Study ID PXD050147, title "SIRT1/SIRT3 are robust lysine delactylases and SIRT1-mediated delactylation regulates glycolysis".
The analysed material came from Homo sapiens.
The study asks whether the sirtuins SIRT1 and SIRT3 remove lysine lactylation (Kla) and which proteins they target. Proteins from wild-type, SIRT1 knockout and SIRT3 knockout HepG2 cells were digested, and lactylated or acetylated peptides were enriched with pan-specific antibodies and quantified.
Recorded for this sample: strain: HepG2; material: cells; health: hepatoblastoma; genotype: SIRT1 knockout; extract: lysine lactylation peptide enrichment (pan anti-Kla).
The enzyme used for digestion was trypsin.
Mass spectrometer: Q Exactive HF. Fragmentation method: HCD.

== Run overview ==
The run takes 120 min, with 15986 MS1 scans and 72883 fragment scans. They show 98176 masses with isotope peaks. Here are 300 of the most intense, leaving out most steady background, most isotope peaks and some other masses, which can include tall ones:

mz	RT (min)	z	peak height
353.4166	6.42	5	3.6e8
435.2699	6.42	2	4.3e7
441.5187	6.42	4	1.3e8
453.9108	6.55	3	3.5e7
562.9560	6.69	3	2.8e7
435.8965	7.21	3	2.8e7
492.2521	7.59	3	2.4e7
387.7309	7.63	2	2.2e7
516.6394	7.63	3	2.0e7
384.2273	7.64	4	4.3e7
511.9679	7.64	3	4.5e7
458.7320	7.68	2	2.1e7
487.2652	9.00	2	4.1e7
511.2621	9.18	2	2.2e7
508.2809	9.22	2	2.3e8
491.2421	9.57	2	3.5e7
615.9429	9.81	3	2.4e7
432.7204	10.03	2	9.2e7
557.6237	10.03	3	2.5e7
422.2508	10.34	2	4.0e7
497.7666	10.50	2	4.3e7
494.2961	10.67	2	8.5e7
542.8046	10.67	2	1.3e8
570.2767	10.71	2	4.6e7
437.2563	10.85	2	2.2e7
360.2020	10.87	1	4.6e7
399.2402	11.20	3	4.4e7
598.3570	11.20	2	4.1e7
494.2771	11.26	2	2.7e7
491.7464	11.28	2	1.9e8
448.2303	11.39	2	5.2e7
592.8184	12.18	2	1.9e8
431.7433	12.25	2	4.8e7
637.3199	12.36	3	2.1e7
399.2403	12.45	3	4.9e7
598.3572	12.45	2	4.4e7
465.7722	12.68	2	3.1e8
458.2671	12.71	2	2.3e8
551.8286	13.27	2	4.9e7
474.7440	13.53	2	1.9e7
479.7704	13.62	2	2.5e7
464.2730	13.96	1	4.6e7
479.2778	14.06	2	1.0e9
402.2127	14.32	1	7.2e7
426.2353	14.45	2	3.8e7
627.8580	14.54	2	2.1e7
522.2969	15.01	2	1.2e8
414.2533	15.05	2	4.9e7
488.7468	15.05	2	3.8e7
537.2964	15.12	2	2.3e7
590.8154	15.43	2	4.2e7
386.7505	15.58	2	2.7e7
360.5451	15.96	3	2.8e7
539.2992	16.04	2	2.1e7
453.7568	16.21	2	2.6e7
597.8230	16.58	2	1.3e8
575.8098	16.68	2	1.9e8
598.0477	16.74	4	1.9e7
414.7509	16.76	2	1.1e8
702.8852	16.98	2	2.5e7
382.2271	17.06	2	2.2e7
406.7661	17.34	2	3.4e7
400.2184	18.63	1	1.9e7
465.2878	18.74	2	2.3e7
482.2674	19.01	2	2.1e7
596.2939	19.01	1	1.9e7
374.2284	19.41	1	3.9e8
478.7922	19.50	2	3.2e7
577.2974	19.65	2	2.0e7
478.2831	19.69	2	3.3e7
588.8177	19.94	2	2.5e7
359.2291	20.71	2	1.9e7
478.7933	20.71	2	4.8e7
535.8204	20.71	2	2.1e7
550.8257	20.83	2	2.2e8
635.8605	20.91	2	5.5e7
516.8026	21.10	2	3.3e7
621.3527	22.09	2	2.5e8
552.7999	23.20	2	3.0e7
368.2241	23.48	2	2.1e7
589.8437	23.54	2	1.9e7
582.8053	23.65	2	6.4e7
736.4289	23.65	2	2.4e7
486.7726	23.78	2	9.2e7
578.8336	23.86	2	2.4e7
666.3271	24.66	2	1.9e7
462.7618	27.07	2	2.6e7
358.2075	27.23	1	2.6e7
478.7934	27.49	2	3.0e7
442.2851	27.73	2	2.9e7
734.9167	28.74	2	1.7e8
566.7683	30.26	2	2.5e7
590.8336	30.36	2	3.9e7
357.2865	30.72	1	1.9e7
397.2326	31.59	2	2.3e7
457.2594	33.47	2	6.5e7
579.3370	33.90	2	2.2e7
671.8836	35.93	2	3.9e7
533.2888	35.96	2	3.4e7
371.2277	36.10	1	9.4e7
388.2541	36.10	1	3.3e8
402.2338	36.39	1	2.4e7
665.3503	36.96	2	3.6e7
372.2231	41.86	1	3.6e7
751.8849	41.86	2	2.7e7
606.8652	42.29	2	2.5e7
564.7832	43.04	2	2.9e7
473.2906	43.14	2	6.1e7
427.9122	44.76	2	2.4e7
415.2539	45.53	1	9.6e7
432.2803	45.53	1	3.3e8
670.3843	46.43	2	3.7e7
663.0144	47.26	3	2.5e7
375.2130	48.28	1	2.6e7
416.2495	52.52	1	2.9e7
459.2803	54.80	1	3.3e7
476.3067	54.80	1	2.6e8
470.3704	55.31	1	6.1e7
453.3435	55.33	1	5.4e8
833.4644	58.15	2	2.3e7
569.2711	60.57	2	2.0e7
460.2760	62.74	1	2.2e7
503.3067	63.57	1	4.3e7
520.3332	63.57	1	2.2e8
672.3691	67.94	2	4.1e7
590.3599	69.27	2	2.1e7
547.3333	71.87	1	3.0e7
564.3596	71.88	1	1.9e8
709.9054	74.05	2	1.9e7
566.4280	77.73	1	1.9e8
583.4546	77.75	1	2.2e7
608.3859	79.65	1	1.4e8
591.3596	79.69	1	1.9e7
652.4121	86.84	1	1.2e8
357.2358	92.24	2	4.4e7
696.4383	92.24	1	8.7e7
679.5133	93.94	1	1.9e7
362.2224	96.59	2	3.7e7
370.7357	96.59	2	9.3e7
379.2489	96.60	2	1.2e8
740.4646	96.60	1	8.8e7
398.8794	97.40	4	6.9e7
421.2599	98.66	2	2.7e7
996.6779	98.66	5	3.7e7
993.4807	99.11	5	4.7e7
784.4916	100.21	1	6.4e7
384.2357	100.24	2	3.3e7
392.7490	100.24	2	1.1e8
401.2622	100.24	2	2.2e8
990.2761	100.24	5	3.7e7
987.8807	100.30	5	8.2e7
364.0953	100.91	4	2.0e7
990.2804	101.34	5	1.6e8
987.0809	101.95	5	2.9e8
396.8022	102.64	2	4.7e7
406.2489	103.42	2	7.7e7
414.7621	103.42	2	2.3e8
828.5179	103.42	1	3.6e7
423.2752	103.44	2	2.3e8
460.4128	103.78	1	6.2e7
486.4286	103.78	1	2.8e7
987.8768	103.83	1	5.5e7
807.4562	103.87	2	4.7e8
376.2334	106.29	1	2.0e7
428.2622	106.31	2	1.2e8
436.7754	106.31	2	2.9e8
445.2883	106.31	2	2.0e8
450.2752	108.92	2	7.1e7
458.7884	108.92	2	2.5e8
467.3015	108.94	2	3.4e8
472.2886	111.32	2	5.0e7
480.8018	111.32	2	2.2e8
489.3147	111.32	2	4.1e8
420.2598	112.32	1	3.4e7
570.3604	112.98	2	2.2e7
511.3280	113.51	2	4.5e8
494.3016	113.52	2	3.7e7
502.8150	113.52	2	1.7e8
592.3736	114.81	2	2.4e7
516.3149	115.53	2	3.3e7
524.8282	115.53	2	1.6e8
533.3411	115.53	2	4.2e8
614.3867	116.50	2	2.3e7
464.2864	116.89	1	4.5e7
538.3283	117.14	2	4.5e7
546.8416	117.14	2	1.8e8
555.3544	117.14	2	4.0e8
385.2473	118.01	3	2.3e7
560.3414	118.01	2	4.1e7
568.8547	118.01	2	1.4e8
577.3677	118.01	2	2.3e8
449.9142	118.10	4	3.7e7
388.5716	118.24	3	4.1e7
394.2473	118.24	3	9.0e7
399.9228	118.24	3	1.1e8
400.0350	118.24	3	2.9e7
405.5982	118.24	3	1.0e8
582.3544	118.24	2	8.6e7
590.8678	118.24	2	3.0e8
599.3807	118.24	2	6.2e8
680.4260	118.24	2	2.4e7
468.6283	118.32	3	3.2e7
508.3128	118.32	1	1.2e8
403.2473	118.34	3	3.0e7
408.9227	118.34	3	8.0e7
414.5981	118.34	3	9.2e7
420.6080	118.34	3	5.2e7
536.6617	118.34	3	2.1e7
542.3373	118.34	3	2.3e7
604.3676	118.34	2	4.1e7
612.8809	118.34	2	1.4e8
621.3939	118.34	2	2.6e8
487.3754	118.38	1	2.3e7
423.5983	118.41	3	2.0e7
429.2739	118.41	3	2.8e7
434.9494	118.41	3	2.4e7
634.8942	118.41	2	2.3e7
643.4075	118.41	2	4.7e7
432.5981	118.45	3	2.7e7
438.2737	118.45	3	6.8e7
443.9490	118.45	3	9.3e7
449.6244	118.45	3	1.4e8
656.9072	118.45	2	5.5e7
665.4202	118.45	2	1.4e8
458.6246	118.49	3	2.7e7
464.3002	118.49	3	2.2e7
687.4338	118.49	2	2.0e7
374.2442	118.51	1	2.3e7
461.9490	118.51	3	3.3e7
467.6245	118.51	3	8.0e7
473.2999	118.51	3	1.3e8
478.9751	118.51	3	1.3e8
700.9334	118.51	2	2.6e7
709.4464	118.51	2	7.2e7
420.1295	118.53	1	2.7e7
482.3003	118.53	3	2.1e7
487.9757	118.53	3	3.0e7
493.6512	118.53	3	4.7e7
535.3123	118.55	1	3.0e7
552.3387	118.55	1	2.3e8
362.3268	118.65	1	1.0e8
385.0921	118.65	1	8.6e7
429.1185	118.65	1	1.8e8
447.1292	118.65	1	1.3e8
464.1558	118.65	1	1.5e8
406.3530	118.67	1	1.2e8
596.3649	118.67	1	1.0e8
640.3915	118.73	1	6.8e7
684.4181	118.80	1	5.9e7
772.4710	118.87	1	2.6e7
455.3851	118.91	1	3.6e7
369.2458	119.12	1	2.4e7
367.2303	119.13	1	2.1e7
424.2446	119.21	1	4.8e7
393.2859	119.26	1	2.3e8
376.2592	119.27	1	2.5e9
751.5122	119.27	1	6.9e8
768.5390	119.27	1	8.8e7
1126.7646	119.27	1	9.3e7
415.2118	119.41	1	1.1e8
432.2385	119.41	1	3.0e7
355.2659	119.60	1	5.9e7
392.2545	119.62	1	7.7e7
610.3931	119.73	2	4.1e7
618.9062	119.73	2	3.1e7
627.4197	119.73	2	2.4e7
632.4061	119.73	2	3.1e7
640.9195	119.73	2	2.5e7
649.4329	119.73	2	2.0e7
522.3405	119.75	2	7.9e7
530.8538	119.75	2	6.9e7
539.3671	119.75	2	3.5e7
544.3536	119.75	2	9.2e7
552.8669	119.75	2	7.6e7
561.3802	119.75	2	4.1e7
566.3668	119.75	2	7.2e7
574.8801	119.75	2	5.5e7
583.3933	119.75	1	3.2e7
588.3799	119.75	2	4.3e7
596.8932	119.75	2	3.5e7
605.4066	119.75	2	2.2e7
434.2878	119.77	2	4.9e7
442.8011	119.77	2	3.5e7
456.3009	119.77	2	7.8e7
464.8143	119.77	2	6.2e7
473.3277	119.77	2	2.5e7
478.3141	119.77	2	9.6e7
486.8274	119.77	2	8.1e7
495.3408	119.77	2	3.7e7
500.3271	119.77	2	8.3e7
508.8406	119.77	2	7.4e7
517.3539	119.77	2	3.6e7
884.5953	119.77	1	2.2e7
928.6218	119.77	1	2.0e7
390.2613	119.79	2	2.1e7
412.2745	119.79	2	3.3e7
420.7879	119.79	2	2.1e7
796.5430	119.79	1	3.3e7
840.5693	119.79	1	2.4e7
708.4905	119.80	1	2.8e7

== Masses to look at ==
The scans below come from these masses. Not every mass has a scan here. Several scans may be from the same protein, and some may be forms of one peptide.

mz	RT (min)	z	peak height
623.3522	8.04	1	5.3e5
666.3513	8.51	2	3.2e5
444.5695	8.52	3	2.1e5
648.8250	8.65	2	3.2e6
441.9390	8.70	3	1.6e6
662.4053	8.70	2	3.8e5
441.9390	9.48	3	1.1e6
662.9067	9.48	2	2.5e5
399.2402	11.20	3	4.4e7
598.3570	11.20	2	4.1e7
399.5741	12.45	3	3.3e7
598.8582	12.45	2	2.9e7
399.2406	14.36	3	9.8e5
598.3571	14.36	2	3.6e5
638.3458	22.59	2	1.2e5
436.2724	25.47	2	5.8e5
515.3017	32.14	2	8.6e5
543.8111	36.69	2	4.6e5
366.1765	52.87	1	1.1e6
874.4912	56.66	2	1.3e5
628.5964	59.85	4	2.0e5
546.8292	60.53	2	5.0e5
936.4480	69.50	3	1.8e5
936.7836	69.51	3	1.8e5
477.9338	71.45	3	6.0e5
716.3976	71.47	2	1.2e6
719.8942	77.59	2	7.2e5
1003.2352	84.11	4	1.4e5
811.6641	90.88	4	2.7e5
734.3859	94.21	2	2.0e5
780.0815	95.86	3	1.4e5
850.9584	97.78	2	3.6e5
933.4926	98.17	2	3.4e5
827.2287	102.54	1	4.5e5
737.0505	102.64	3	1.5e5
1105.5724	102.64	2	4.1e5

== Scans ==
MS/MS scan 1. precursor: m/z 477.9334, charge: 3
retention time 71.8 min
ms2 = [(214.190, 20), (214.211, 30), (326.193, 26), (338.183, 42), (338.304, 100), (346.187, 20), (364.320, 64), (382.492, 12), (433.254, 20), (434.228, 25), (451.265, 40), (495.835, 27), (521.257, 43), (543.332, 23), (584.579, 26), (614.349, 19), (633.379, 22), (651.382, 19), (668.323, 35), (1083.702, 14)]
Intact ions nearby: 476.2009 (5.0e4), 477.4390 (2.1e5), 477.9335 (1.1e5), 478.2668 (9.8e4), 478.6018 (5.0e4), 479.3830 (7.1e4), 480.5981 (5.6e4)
Peptide: HK(+72.02)IISIFSGTEK (75%)
Assigned peaks:
y4 434.228
y5 521.257
y6 668.323
b2 338.183
b3 451.265
b5 651.382
b5²⁺ 326.193
b3-H2O 433.254
b5-H2O 633.379

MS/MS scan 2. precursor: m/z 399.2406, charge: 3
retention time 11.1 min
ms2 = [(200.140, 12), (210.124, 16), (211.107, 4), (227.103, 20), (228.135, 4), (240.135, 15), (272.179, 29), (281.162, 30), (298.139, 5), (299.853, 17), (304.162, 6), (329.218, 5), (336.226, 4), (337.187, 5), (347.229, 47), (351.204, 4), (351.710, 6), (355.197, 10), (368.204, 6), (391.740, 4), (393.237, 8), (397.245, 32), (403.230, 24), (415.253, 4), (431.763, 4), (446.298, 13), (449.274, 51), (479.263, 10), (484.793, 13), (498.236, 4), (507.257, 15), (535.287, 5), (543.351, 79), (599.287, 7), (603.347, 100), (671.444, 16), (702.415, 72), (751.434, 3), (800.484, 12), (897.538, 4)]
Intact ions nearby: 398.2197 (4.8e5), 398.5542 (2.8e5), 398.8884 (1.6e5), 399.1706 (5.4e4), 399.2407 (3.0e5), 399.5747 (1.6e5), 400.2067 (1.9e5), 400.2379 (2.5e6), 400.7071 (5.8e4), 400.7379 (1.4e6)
Peptide: QVAPEKPVK(+72.02)K (70%); else QVAPEKPVKK(+72.02) (5%)
Same sequence; the site is what is uncertain.
Assigned peaks under the best match:
y2 347.229
y3 446.298
y4 543.351
y4²⁺ 272.179
y5 671.444
y5²⁺ 336.226
y6 800.484
y7 897.538
y7²⁺ 449.274
y7³⁺ 299.853
y8²⁺ 484.793
b2 228.135
y2-H2O 329.218
y6-H2O²⁺ 391.740
b2-H2O 210.124
b2-NH3 211.107
b3-H2O 281.162
b5-H2O 507.257
a2 200.140
p-H2O³⁺ 393.237
int. PE 227.103
int. APE 298.139
int. PEK-H2O 337.187
int. PEK 355.197
int. PVK(+72.02) 397.245
int. PEKPVK(+72.02) 751.434

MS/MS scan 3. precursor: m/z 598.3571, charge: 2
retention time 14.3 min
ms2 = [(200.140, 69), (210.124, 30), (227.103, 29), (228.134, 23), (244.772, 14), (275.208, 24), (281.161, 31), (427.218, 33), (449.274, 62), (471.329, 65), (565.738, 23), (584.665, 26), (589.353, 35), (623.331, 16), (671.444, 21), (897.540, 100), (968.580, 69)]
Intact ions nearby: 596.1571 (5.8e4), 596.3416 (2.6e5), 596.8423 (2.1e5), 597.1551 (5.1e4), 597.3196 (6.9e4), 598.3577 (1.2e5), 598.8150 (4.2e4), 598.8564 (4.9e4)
Peptide: QVAPEK(+72.02)PVKK (90%)
Assigned peaks:
y2 275.208
y4 471.329
y5 671.444
y7 897.540
y7²⁺ 449.274
y8 968.580
b2 228.134
b2-H2O 210.124
b3-H2O 281.161
a2 200.140
p-H2O²⁺ 589.353
int. PE 227.103
int. PEK(+72.02) 427.218

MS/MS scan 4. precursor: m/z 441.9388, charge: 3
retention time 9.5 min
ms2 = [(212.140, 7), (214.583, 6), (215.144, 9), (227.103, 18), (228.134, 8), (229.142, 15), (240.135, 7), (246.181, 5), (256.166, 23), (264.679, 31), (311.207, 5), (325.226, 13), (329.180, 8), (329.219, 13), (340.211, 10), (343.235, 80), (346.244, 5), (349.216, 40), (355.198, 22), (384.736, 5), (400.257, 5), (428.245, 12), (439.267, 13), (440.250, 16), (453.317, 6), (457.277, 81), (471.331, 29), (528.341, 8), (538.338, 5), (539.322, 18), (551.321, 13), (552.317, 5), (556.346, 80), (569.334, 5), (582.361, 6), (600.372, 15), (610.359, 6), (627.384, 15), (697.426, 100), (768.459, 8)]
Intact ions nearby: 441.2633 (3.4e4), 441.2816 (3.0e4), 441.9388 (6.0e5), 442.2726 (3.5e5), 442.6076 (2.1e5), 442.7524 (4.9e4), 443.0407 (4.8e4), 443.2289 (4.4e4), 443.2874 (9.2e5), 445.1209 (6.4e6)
Peptide: K(+72.02)KQVAPEKPVK (65%); else KK(+72.02)QVAPEKPVK (5%)
Same sequence; the site is what is uncertain.
Assigned peaks under the best match:
y2 246.181
y3 343.235
y4 471.331
y5 600.372
y6 697.426
y6²⁺ 349.216
y7 768.459
y7²⁺ 384.736
b2 329.219
b3 457.277
b3²⁺ 229.142
b4 556.346
b5 627.384
y3-H2O 325.226
y4-H2O 453.317
y5-H2O 582.361
y6-H2O²⁺ 340.211
b2-H2O 311.207
b3-H2O 439.267
b3-NH3 440.250
b4-H2O 538.338
b4-NH3 539.322
b5-NH3 610.359
int. PE 227.103
int. QV 228.134
int. PEK 355.198
int. PEKPV 551.321

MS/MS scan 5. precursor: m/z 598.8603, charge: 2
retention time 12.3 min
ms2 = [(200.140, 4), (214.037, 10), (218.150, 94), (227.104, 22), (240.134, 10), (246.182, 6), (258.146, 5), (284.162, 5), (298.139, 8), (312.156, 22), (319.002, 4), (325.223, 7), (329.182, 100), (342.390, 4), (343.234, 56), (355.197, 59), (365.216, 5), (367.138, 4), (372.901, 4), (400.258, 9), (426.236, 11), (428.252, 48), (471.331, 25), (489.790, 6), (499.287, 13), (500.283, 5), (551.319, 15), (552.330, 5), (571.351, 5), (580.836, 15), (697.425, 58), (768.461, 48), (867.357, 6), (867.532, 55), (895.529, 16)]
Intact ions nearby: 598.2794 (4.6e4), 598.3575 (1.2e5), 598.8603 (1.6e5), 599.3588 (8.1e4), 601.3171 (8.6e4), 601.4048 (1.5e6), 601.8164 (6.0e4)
Peptide: K(+72.02)QVAPEKPVK isolated at M+1 (90%)
Assigned peaks:
y2 246.182
y3 343.234
y4 471.331
y6 697.425
y7 768.461
y8 867.532
b2 329.182
b3 428.252
b4 499.287
y3-H2O 325.223
y9-NH3²⁺ 489.790
b2-NH3 312.156
a3 400.258
int. PE 227.104
int. EK-H2O 240.134
int. EK 258.146
int. APE 298.139
int. PEK 355.197
int. APEK 426.236
int. PEKPV 551.319

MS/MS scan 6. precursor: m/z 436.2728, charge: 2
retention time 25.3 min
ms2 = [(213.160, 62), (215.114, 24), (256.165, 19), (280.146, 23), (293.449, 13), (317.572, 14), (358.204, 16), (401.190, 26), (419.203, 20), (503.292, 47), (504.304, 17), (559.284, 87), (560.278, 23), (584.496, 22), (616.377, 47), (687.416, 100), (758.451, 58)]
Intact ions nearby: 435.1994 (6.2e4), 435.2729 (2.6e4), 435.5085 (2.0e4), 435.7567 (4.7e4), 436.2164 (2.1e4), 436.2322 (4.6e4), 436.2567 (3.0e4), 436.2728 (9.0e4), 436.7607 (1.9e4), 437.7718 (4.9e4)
Peptide: LAALQK(+72.02)R (90%)
Assigned peaks:
y3 503.292
y4 616.377
y5 687.416
y6 758.451
b3 256.165
y2-NH3 358.204

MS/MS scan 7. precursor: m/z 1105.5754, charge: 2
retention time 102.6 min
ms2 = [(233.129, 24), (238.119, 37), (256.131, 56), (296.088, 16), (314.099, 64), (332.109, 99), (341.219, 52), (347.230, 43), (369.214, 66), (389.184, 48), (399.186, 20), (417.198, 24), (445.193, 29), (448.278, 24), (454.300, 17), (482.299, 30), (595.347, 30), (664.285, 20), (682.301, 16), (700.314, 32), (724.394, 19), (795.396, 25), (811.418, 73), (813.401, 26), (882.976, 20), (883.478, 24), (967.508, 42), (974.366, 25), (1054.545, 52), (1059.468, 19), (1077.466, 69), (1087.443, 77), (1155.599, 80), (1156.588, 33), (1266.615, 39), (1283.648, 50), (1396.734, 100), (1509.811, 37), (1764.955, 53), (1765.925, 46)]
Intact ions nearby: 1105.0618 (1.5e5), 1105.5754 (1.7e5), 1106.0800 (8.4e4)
Peptide: ESDLPSAILQTSGVSEFTK(+72.02)K isolated at M+1 (40%)
Assigned peaks:
y2 347.230
y3 448.278
y4 595.347
y5 724.394
y6 811.418
y8 967.508
y11 1283.648
y12 1396.734
y13 1509.811
y16 1764.955
y16²⁺ 882.976
b3 332.109
b4 445.193
b7 700.314
b8 813.401
b10 1054.545
b11 1155.599
y11-NH3 1266.615
b3-H2O 314.099
b7-H2O 682.301
b8-H2O 795.396
a4 417.198
int. PSA-H2O 238.119
int. PSA 256.131
int. LPSA 369.214
int. PSAIL 482.299
y16²⁺+i 883.478

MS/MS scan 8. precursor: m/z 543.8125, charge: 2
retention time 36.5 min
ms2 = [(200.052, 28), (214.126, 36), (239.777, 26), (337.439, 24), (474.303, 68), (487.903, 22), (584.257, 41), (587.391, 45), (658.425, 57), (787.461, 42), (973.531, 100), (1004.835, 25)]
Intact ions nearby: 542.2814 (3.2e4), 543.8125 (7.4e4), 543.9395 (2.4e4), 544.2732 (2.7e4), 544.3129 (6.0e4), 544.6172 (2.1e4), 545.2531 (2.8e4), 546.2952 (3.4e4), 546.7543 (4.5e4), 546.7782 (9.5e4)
Peptide: IGEEAIVK(+72.02)R (75%)
Assigned peaks:
y3 474.303
y4 587.391
y5 658.425
y6 787.461
y8 973.531

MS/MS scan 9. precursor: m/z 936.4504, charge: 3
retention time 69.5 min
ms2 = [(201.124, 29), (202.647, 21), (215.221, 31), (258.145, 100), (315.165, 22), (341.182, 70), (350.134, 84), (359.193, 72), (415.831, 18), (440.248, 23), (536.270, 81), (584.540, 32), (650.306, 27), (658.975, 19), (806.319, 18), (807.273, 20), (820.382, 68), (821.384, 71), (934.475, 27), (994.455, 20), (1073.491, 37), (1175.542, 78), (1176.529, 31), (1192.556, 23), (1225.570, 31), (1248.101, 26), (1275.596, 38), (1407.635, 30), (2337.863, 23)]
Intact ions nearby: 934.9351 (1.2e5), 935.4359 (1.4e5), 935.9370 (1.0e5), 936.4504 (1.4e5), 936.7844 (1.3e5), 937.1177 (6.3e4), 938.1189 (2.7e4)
Peptide: GK(+72.02)TVGFGTNNSEHITYLEHNPYEK (40%)
Assigned peaks:
y4 536.270
y5 650.306
y9 1192.556
y16²⁺ 994.455
y18²⁺ 1073.491
y20²⁺ 1175.542
y22²⁺ 1275.596
b2 258.145
b3 359.193
b9 934.475
b3-H2O 341.182
b4-H2O 440.248
b21-NH3²⁺ 1176.529
int. TV 201.124

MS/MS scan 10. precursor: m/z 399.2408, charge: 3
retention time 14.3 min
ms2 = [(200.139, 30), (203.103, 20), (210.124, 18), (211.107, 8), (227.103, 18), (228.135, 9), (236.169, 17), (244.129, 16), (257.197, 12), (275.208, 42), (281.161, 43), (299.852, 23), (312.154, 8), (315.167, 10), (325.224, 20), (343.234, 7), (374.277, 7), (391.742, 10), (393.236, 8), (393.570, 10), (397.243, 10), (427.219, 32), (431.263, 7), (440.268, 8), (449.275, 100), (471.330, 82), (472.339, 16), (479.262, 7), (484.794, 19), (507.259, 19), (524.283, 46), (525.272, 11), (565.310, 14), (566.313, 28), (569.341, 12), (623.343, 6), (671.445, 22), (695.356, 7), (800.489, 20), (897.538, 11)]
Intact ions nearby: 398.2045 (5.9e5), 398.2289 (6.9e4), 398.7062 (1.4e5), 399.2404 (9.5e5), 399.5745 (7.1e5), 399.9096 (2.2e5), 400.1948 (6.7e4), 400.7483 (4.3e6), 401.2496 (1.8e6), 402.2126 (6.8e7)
Same neutral mass as scan 3, at another charge and at about the same time. Shared peaks include scan 3's b2, y2, y4, y5, y7 and y7²⁺.
Peptide: QVAPEK(+72.02)PVKK (75%)
Assigned peaks:
y2 275.208
y3 374.277
y4 471.330
y4²⁺ 236.169
y5 671.445
y6 800.489
y7 897.538
y7²⁺ 449.275
y7³⁺ 299.852
y8²⁺ 484.794
b2 228.135
b5 525.272
y2-H2O 257.197
y6-H2O²⁺ 391.742
y7-H2O²⁺ 440.268
b2-H2O 210.124
b2-NH3 211.107
b3-H2O 281.161
b5-H2O 507.259
a2 200.139
p-H2O³⁺ 393.236
int. PE 227.103
int. PVK 325.224
int. K(+72.02)PV 397.243
int. PEK(+72.02) 427.219
int. PEK(+72.02)PV 623.343
p-H2O³⁺+i 393.570

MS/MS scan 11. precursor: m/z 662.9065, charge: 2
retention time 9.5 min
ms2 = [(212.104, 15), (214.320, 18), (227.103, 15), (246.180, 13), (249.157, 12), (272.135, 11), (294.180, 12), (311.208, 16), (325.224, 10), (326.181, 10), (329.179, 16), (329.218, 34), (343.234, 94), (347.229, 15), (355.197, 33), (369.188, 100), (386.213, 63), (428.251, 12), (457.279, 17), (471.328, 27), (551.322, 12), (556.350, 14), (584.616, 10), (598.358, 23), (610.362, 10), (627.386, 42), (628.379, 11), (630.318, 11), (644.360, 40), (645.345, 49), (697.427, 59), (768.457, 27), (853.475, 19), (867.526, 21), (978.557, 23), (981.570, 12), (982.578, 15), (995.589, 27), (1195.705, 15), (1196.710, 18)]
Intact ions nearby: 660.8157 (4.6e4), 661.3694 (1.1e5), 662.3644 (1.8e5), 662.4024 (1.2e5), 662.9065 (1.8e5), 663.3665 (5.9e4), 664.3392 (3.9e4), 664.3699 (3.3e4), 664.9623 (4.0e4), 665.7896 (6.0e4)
Peptide: KK(+72.02)QVAPEKPVK isolated at M+1 (75%)
Assigned peaks:
y2 246.180
y3 343.234
y4 471.328
y6 697.427
y7 768.457
y8 867.526
y9 995.589
y10 1195.705
y10²⁺ 598.358
b2 329.218
b3 457.279
b4 556.350
b5 627.386
b7 853.475
b8 981.570
y3-H2O 325.224
y9-NH3 978.557
b2-H2O 311.208
b5-NH3 610.362
int. PE 227.103
int. K(+72.02)Q 329.179
int. PEK 355.197
int. K(+72.02)QV 428.251
int. PEKPV 551.322
b8+i 982.578
y10+i 1196.710

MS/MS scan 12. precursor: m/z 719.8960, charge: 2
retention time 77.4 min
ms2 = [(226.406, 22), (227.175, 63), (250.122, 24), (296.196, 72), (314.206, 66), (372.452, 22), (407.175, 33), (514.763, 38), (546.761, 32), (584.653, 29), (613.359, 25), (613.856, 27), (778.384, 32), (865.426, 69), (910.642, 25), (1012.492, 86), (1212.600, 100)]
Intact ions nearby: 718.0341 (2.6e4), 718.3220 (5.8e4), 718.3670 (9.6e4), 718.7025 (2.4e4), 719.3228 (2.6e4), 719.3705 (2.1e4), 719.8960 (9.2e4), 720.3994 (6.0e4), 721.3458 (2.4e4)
Peptide: IISIFSGTEK(+72.02)GSK (35%)
Assigned peaks:
y7 778.384
y8 865.426
y9 1012.492
y11 1212.600
b2 227.175
b3 314.206
b3-H2O 296.196

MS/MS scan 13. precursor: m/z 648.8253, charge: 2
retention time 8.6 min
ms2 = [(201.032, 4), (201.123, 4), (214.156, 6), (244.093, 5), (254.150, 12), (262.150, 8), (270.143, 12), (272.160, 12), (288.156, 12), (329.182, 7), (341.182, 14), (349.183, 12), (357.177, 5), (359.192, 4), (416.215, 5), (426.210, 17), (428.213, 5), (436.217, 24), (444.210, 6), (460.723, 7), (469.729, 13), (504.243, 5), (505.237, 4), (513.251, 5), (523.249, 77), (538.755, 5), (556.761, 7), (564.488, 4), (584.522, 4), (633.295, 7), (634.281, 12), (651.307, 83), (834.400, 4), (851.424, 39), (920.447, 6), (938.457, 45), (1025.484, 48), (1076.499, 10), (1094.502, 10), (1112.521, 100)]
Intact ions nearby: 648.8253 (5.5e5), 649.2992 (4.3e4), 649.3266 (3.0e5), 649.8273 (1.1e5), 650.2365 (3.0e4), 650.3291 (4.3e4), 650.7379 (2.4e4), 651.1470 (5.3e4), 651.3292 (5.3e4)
Peptide: ALSSSK(+72.02)QSSSSR (75%)
Assigned peaks:
y2 262.150
y3 349.183
y4 436.217
y5 523.249
y6 651.307
y7 851.424
y7²⁺ 426.210
y8 938.457
y8²⁺ 469.729
y9 1025.484
y9²⁺ 513.251
y10 1112.521
y10²⁺ 556.761
b3 272.160
b4 359.192
y5-H2O 505.237
y6-H2O 633.295
y6-NH3 634.281
y7-NH3 834.400
y8-H2O 920.447
y8-H2O²⁺ 460.723
y9-H2O²⁺ 504.243
y10-H2O 1094.502
b3-H2O 254.150
b4-H2O 341.182
b5-H2O 428.213
int. LS 201.123
int. SK(+72.02)-H2O 270.143
int. SK(+72.02) 288.156
int. K(+72.02)Q 329.182
int. SK(+72.02)Q 416.215

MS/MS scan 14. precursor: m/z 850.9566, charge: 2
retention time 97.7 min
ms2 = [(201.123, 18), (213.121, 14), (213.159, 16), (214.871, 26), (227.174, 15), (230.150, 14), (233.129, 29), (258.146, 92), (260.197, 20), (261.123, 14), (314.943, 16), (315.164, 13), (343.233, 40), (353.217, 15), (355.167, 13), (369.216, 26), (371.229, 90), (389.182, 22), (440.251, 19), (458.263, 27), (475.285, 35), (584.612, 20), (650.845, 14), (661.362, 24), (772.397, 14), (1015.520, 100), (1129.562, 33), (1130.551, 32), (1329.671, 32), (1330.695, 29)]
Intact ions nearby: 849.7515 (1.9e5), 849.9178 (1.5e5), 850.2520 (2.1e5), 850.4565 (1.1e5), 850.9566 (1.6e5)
Peptide: K(+72.02)GISLNPEQWSQLK isolated at M+1 (90%)
Assigned peaks:
y2 260.197
y4 475.285
y5 661.362
y8 1015.520
y9 1129.562
y11 1329.671
b2 258.146
b3 371.229
b4 458.263
y6-NH3 772.397
b3-H2O 353.217
b4-H2O 440.251
a2 230.150
a3 343.233
int. IS 201.123
int. SLN 315.164

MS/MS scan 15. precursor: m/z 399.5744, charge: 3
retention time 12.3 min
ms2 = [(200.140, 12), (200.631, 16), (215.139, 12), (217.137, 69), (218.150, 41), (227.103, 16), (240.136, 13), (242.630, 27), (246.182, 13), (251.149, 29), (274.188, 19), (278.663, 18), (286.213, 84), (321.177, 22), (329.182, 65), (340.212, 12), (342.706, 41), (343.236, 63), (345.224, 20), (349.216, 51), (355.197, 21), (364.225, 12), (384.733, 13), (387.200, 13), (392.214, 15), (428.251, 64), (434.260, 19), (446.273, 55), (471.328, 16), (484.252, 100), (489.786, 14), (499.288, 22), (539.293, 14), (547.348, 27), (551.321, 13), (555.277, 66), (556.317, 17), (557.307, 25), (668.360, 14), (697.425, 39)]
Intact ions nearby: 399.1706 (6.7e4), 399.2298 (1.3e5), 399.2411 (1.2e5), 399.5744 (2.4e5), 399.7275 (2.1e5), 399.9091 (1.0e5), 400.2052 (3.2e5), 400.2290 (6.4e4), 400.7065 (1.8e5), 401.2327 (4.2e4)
Peptide: K(+72.02)QVAPEKPVK isolated at M+1 (90%)
Assigned peaks:
y2 246.182
y3 343.236
y4 471.328
y6 697.425
y6²⁺ 349.216
y7²⁺ 384.733
b2 329.182
b3 428.251
b4 499.288
y6-H2O²⁺ 340.212
y9-NH3²⁺ 489.786
int. PEK 355.197
int. PEKPV 551.321

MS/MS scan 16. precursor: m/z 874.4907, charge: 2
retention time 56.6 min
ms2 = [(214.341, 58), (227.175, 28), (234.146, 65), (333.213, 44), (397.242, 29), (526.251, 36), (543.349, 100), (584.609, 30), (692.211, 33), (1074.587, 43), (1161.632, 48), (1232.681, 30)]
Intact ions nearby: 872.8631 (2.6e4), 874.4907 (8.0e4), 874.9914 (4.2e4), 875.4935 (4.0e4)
Peptide: IISTTASK(+72.02)TETPIVSK (40%)
Assigned peaks:
y2 234.146
y3 333.213
y5 543.349
y9 1074.587
y10 1161.632
y11 1232.681
b2 227.175
b4-H2O 397.242

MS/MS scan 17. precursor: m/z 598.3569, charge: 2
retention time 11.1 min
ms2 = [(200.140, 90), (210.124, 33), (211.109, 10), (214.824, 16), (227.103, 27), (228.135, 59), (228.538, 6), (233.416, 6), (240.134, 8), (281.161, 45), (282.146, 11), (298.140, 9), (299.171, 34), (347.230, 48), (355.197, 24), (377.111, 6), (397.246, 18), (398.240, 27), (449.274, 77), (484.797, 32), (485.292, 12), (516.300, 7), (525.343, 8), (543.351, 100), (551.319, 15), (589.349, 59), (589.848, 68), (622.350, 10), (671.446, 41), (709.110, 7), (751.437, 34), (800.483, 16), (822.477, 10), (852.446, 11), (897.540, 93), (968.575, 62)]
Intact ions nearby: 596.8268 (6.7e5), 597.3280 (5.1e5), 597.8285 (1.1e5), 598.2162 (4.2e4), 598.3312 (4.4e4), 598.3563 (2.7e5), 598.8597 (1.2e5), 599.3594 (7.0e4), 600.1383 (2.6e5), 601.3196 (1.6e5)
The same precursor as scan 3, but 3 min earlier. A modification may sit on another residue here, which would move the fragments between the two sites. The peaks in common include scan 3's b2, y5, y7, y7²⁺ and y8.
Peptide: QVAPEKPVK(+72.02)K (70%)
Assigned peaks:
y2 347.230
y4 543.351
y5 671.446
y6 800.483
y7 897.540
y7²⁺ 449.274
y8 968.575
y8²⁺ 484.797
b2 228.135
b3 299.171
y4-H2O 525.343
b2-H2O 210.124
b2-NH3 211.109
b3-H2O 281.161
b3-NH3 282.146
b9-H2O²⁺ 516.300
a2 200.140
p-H2O²⁺ 589.349
p-NH3²⁺ 589.848
int. PE 227.103
int. APE 298.140
int. PEK 355.197
int. PVK(+72.02) 397.246
int. PEKPV 551.319
int. PEKPVK(+72.02) 751.437

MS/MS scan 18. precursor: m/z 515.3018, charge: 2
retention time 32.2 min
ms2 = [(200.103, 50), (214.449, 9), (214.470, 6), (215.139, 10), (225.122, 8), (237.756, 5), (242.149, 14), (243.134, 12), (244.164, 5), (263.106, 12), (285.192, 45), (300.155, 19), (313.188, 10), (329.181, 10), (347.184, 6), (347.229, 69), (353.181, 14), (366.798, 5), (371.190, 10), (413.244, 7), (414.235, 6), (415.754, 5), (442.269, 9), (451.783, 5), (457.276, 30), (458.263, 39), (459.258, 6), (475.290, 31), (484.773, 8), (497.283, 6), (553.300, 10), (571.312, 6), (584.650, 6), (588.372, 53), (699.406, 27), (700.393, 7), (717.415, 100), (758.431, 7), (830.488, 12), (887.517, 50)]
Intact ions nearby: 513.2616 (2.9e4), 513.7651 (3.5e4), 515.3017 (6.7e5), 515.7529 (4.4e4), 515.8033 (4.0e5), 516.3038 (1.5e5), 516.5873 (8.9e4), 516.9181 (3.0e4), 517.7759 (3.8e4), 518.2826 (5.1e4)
Peptide: AAGIEIQK(+72.02)K (50%); else AAGIEIQKK(+72.02) (25%)
Same sequence; the site is what is uncertain.
Assigned peaks under the best match:
y2 347.229
y3 475.290
y4 588.372
y5 717.415
y6²⁺ 415.754
y7 887.517
b3 200.103
b4 313.188
y3-H2O 457.276
y3-NH3 458.263
y5-H2O 699.406
y5-NH3 700.393
a4 285.192
int. IE-CO 215.139
int. IE-H2O 225.122
int. IQ 242.149
int. IE 243.134
int. GIE 300.155
int. QK(+72.02) 329.181
int. EIQ-H2O 353.181
int. EIQ 371.190
int. IQK(+72.02) 442.269
int. EIQK(+72.02) 571.312

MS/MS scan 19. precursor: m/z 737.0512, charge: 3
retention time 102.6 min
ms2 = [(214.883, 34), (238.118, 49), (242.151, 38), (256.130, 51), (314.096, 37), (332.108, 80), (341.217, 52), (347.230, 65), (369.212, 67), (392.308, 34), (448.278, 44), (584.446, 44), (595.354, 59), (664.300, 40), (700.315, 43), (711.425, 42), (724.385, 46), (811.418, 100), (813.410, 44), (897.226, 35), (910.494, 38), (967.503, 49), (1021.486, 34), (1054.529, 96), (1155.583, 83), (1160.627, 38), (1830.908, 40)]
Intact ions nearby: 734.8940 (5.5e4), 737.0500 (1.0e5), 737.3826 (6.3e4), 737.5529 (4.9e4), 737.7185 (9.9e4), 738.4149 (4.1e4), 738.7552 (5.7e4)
Peptide: ESDLPSAILQTSGVSEFTK(+72.02)K (75%)
Assigned peaks:
y2 347.230
y3 448.278
y4 595.354
y5 724.385
y6 811.418
y7 910.494
y8 967.503
b3 332.108
b7 700.315
b8 813.410
b10 1054.529
b11 1155.583
b3-H2O 314.096
int. PSA-H2O 238.118
int. LQ 242.151
int. PSA 256.130
int. LPSA 369.212

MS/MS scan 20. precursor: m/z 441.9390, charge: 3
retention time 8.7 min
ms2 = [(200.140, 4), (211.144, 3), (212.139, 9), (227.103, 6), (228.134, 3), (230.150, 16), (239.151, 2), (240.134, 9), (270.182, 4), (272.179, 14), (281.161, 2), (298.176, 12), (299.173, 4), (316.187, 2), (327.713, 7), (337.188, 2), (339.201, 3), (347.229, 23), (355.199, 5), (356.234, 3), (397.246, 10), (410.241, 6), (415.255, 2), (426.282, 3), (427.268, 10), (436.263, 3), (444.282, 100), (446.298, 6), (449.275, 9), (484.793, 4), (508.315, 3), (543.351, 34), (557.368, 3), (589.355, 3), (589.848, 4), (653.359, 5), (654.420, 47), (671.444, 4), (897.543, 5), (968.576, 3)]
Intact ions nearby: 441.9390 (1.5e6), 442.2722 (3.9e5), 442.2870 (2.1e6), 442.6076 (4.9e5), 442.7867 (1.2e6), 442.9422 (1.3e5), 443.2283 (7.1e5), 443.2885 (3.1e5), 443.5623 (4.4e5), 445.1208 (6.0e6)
Compared with scan 3, this peptide measures about 128.10 Da heavier. The peaks in common include that scan's y5, y7, y7²⁺ and y8. Moved by the same mass: scan 3's b2 to 356.234 (b3 here).
Peptide: KQVAPEKPVK(+72.02)K (70%)
Assigned peaks:
y2 347.229
y3 446.298
y4 543.351
y4²⁺ 272.179
y5 671.444
y7 897.543
y7²⁺ 449.275
y8 968.576
y8²⁺ 484.793
b3 356.234
b4 427.268
b6 653.359
b10²⁺ 589.355
y5-NH3 654.420
y5-NH3²⁺ 327.713
y10-NH3²⁺ 589.848
b2-H2O 239.151
b2-NH3 240.134
b3-NH3 339.201
b4-NH3 410.241
p-NH3³⁺ 436.263
int. QV-CO 200.140
int. PE 227.103
int. QV 228.134
int. QVA 299.173
int. PEK-H2O 337.188
int. PEK 355.199
int. PVK(+72.02) 397.246

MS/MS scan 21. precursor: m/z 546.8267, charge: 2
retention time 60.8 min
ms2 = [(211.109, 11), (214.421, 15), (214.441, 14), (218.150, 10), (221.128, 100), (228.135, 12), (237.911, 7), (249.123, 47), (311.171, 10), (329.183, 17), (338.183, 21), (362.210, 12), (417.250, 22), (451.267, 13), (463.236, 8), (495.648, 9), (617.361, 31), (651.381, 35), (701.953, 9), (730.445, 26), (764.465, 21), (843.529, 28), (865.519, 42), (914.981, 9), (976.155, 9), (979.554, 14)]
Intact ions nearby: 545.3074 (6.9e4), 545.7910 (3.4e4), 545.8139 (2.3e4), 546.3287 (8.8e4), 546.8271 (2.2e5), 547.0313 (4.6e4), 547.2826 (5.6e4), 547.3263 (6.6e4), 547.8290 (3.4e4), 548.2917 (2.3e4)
Peptide: LNTLK(+72.02)LYR (75%)
Assigned peaks:
y2 338.183
y3 451.267
y4 651.381
y5 764.465
y6 865.519
y7 979.554
b2 228.135
b3 329.183
b2-NH3 211.109
b3-H2O 311.171

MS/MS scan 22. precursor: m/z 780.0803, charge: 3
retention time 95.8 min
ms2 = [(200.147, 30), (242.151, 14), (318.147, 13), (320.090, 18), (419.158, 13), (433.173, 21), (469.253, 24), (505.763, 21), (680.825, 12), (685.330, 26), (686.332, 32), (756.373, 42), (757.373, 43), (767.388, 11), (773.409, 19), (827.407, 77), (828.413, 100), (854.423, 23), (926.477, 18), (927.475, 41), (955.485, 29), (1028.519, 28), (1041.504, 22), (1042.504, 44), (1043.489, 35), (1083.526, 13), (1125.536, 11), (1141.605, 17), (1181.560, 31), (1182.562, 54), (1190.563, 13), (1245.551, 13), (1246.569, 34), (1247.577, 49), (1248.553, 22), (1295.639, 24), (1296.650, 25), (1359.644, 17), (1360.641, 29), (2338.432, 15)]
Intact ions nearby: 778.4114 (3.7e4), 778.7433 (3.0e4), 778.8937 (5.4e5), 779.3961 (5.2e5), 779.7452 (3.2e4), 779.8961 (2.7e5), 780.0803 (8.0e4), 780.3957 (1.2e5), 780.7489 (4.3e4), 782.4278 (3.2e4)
Peptide: K(+72.02)KESDLPSAILQTSGVSEFTK isolated at M+1 (35%)
Assigned peaks:
y7 767.388
y8 854.423
y10 1083.526
b6 773.409
b9 1028.519
b10 1141.605
b6-NH3 756.373
b9-H2O²⁺ 505.763
b6-NH3+i 757.373

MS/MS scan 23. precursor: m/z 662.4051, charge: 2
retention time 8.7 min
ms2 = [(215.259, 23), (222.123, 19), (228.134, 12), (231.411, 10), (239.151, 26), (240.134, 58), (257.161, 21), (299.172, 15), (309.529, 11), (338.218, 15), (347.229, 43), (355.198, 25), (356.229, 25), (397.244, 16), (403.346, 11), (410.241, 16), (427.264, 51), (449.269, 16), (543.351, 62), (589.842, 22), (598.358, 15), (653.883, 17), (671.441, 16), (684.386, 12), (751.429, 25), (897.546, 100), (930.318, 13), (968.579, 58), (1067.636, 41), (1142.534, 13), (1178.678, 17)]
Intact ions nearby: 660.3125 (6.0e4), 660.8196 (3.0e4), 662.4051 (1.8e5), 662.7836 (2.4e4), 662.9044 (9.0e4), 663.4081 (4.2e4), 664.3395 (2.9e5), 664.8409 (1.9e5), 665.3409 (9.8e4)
Against scan 3, the neutral mass is about 128.10 Da heavier. The peaks in common include scan 3's y5, y7, y7²⁺ and y8. Moved by the same mass: that scan's b2 to 356.229 (b3 here).
Peptide: KQVAPEKPVK(+72.02)K (60%); else KQVAPEKPVKK(+72.02) (10%)
Same sequence; the site is what is uncertain.
Assigned peaks under the best match:
y2 347.229
y4 543.351
y5 671.441
y7 897.546
y7²⁺ 449.269
y8 968.579
y9 1067.636
y10²⁺ 598.358
b2 257.161
b3 356.229
b4 427.264
y10-NH3 1178.678
y10-NH3²⁺ 589.842
b2-H2O 239.151
b2-NH3 240.134
b3-H2O 338.218
b4-NH3 410.241
p-NH3²⁺ 653.883
int. QV 228.134
int. QVA 299.172
int. PEK 355.198
int. PVK(+72.02) 397.244

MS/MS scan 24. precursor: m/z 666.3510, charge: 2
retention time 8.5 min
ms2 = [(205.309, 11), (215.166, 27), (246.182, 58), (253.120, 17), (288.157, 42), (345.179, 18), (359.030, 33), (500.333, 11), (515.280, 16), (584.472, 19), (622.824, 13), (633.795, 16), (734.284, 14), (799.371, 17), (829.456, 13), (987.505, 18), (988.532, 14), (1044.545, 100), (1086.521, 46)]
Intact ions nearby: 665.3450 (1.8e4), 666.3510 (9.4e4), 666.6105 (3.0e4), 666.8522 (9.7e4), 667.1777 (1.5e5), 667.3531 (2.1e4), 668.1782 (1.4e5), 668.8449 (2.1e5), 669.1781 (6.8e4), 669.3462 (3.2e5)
Peptide: SK(+72.02)GSAGTRPGDVK (90%)
Assigned peaks:
y2 246.182
y5 515.280
y8 829.456
y11 1044.545
b2 288.157
b3 345.179
b11 1086.521

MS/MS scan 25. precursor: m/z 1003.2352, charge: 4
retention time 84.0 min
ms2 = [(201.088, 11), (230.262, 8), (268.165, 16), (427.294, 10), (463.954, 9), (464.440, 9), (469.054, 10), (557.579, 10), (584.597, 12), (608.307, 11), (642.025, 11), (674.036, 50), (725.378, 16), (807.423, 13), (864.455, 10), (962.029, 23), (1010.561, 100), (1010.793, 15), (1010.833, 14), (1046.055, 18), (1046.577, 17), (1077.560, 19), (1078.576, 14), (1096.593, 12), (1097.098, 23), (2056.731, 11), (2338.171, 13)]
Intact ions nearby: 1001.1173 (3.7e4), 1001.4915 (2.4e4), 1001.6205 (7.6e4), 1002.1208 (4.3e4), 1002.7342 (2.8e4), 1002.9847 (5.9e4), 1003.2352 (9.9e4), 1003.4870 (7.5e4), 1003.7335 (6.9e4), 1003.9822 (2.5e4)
Peptide: GTEAPAVVTEEEDDDEETAPPVIAPRPDHTK(+72.02)SIYTR isolated at M+2 (40%)
Assigned peaks:
y8 1077.560
y13²⁺ 807.423
y16²⁺ 962.029
y17²⁺ 1010.561
y17³⁺ 674.036
y18²⁺ 1046.055
y19²⁺ 1096.593
b8 725.378
b7-H2O 608.307
int. EA 201.088
int. PAV 268.165
y19²⁺+i 1097.098

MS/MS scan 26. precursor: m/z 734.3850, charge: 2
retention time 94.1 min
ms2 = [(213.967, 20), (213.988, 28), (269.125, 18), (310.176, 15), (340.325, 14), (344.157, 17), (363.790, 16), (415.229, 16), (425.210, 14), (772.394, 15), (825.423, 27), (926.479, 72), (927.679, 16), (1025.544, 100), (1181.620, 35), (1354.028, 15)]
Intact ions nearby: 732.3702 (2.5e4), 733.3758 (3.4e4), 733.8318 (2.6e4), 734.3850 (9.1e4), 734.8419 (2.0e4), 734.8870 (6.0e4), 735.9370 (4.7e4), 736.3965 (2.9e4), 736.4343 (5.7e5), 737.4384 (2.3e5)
Peptide: GTQGVVTNFEIFR (90%)
Assigned peaks:
y6 825.423
y7 926.479
y8 1025.544
y10 1181.620
b4 344.157
b3-H2O 269.125
b5-H2O 425.210

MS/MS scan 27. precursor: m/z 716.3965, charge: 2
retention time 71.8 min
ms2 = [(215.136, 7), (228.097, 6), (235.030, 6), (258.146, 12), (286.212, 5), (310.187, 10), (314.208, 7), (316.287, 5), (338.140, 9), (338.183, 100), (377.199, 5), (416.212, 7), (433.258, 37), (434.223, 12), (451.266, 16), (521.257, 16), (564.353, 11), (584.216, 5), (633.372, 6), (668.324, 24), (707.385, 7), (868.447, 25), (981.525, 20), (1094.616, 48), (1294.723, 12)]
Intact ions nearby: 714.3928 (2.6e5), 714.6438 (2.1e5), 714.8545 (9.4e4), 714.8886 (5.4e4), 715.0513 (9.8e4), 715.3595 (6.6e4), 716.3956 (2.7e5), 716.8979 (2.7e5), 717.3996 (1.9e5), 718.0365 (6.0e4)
Peptide: HK(+72.02)IISIFSGTEK (75%)
Assigned peaks:
y3 377.199
y4 434.223
y5 521.257
y6 668.324
y8 868.447
y9 981.525
y10 1094.616
y11 1294.723
b2 338.183
b3 451.266
b4 564.353
y2-H2O 258.146
y4-H2O 416.212
b3-H2O 433.258
b5-H2O 633.372
a2 310.187
p-H2O²⁺ 707.385
int. K(+72.02)I-CO 286.212
int. K(+72.02)I 314.208

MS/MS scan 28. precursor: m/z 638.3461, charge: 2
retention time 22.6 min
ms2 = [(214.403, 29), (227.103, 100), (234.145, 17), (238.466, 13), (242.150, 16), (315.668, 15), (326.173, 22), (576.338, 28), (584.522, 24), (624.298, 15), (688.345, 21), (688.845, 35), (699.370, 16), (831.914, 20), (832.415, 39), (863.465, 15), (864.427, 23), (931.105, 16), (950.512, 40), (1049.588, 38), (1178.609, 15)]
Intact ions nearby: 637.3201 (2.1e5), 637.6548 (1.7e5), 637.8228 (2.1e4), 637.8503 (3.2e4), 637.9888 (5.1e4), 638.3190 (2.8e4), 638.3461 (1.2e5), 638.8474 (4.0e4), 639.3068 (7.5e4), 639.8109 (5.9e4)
Peptide: PEVSSK(+72.02)GATISK (40%)
Assigned peaks:
y2 234.145
y6 576.338
y9 950.512
y10 1049.588
b2 227.103
b3 326.173

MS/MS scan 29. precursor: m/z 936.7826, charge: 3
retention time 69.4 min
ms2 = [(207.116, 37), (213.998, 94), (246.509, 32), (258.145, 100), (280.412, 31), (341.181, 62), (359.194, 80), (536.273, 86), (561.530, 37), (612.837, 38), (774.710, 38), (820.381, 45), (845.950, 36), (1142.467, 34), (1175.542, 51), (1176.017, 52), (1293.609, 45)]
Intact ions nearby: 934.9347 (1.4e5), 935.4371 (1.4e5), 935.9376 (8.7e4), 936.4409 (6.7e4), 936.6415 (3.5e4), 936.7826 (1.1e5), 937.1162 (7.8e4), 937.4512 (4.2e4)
Peptide: GK(+72.02)TVGFGTNNSEHITYLEHNPYEK isolated at M+1 (40%)
Assigned peaks:
y4 536.273
y10 1293.609
y20²⁺ 1175.542
b2 258.145
b3 359.194
b3-H2O 341.181

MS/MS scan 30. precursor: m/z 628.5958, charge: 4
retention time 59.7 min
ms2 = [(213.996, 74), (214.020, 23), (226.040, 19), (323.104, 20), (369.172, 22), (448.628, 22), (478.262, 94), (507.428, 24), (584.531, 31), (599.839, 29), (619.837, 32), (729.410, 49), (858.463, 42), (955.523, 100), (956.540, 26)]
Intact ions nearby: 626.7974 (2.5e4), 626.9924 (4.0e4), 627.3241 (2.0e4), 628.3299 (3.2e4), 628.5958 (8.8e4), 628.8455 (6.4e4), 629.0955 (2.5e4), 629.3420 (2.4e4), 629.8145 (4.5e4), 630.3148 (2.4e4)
Peptide: DPLSANHSLKPLPSVPEEKK(+72.02)PR (20%); else DPLSANHSLKPLPSVPEEK(+72.02)KPR (20%)
Same sequence; the site is what is uncertain.
Assigned peaks under the best match:
y6 858.463
y7 955.523
y7²⁺ 478.262
y10²⁺ 619.837
y19³⁺ 729.410
y21⁴⁺ 599.839

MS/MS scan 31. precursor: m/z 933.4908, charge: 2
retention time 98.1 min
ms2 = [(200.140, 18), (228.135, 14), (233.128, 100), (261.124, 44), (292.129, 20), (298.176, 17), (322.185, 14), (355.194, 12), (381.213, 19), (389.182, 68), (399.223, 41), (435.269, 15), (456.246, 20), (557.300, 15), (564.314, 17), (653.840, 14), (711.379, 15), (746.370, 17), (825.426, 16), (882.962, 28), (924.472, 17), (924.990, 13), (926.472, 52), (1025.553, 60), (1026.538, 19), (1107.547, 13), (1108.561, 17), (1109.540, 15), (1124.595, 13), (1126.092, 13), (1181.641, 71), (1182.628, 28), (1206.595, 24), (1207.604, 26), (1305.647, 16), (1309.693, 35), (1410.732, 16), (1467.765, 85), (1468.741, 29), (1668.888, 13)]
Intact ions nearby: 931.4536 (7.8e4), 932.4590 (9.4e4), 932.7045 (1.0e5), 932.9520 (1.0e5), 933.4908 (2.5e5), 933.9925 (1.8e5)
Compared with scan 26, the neutral mass is about 398.21 Da heavier. The peaks in common include scan 26's y6, y7, y8 and y10.
Peptide: TPK(+72.02)GTQGVVTNFEIFR (75%)
Assigned peaks:
y2 322.185
y3 435.269
y4 564.314
y5 711.379
y6 825.426
y7 926.472
y8 1025.553
y9 1124.595
y10 1181.641
y11 1309.693
y12 1410.732
y13 1467.765
y15²⁺ 882.962
b3 399.223
b4 456.246
b5 557.300
b3-H2O 381.213
p-H2O²⁺ 924.472
p-NH3²⁺ 924.990
int. PK(+72.02) 298.176

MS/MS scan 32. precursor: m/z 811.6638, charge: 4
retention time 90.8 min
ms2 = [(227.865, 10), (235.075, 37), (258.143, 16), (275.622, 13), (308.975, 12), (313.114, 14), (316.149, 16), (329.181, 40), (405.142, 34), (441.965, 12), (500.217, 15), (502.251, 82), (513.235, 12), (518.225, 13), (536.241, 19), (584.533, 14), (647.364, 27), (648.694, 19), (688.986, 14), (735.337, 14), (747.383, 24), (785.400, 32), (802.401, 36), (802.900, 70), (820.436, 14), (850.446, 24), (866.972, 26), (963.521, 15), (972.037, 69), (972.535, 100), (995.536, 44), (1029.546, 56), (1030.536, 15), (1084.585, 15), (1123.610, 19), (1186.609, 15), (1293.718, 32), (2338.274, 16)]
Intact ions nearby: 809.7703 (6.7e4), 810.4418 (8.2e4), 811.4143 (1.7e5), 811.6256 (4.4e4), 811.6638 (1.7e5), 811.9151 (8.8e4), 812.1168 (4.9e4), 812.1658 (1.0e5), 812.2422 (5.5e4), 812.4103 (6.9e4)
Peptide: M(+15.99)SSTIFSTGGK(+72.02)DPLSANHSLKPLPSVPEEK isolated at M+1 (40%)
Assigned peaks:
y4 502.251
y7 785.400
y9 995.536
y16²⁺ 866.972
y18²⁺ 972.037
y19²⁺ 1029.546
y22²⁺ 1186.609
b2 235.075
b5 536.241
y2-H2O 258.143
y18-NH3²⁺ 963.521
b4-H2O 405.142
b5-H2O 518.225
int. K(+72.02)D 316.149
y18²⁺+i 972.535

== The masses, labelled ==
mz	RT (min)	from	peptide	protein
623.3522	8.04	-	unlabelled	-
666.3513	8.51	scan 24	SK(+72.02)GSAGTRPGDVK	ZBTB4
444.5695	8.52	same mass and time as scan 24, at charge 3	SK(+72.02)GSAGTRPGDVK	ZBTB4
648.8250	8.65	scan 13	ALSSSK(+72.02)QSSSSR (uncertain)	SUB1, if the peptide is right
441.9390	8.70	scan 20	KQVAPEKPVK(+72.02)K (uncertain)	SUB1, if the peptide is right
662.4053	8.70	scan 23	KQVAPEKPVK(+72.02)K (uncertain)	SUB1, if the peptide is right
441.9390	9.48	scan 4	K(+72.02)KQVAPEKPVK (uncertain)	SUB1, if the peptide is right
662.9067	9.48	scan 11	KK(+72.02)QVAPEKPVK isolated at M+1 (uncertain)	SUB1, if the peptide is right
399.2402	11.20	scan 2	QVAPEKPVK(+72.02)K (uncertain)	SUB1, if the peptide is right
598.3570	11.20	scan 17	QVAPEKPVK(+72.02)K (uncertain)	SUB1, if the peptide is right
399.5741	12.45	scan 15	K(+72.02)QVAPEKPVK isolated at M+1	SUB1
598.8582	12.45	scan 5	K(+72.02)QVAPEKPVK isolated at M+1	SUB1
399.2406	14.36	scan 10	QVAPEK(+72.02)PVKK (uncertain)	SUB1, if the peptide is right
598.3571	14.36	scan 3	QVAPEK(+72.02)PVKK	SUB1
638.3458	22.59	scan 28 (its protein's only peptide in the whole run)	PEVSSK(+72.02)GATISK (only a guess)	H2BC1, if the peptide is right (rests on one peptide)
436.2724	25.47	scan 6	LAALQK(+72.02)R	CDC5L
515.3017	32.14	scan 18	AAGIEIQK(+72.02)K (uncertain)	CDC5L, if the peptide is right
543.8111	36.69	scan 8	IGEEAIVK(+72.02)R (uncertain)	ZBTB4, if the peptide is right
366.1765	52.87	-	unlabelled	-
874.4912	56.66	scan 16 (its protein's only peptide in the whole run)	IISTTASK(+72.02)TETPIVSK (only a guess)	VAPB, if the peptide is right (rests on one peptide)
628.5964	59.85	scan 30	DPLSANHSLKPLPSVPEEKK(+72.02)PR (only a guess)	PAK2, if the peptide is right
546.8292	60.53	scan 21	LNTLK(+72.02)LYR (uncertain)	ZBTB4, if the peptide is right
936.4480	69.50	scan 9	GK(+72.02)TVGFGTNNSEHITYLEHNPYEK (only a guess)	CDC5L, if the peptide is right
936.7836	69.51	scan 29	GK(+72.02)TVGFGTNNSEHITYLEHNPYEK isolated at M+1 (only a guess)	CDC5L, if the peptide is right
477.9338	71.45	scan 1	HK(+72.02)IISIFSGTEK (uncertain)	PAK2, if the peptide is right
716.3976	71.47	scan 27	HK(+72.02)IISIFSGTEK (uncertain)	PAK2, if the peptide is right
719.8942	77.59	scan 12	IISIFSGTEK(+72.02)GSK (only a guess)	PAK2, if the peptide is right
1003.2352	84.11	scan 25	GTEAPAVVTEEEDDDEETAPPVIAPRPDHTK(+72.02)SIYTR isolated at M+2 (only a guess)	PAK2, if the peptide is right
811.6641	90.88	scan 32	M(+15.99)SSTIFSTGGK(+72.02)DPLSANHSLKPLPSVPEEK isolated at M+1 (only a guess)	PAK2, if the peptide is right
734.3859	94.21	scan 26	GTQGVVTNFEIFR	EIF3B
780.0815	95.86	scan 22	K(+72.02)KESDLPSAILQTSGVSEFTK isolated at M+1 (only a guess)	CDC5L, if the peptide is right
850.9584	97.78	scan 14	K(+72.02)GISLNPEQWSQLK isolated at M+1	SUB1
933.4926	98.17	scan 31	TPK(+72.02)GTQGVVTNFEIFR (uncertain)	EIF3B, if the peptide is right
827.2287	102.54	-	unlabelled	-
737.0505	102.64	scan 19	ESDLPSAILQTSGVSEFTK(+72.02)K (uncertain)	CDC5L, if the peptide is right
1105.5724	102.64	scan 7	ESDLPSAILQTSGVSEFTK(+72.02)K isolated at M+1 (only a guess)	CDC5L, if the peptide is right

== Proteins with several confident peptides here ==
- Scans 3, 5, 14 and 15: 3 peptides of Activated RNA polymerase II transcriptional coactivator p15 (SUB1, P53999). These scans cover residues 29-39 and 101-114 of its 127 residues. Scans 2, 4, 10, 11, 13, 17, 20 and 23 may belong here too.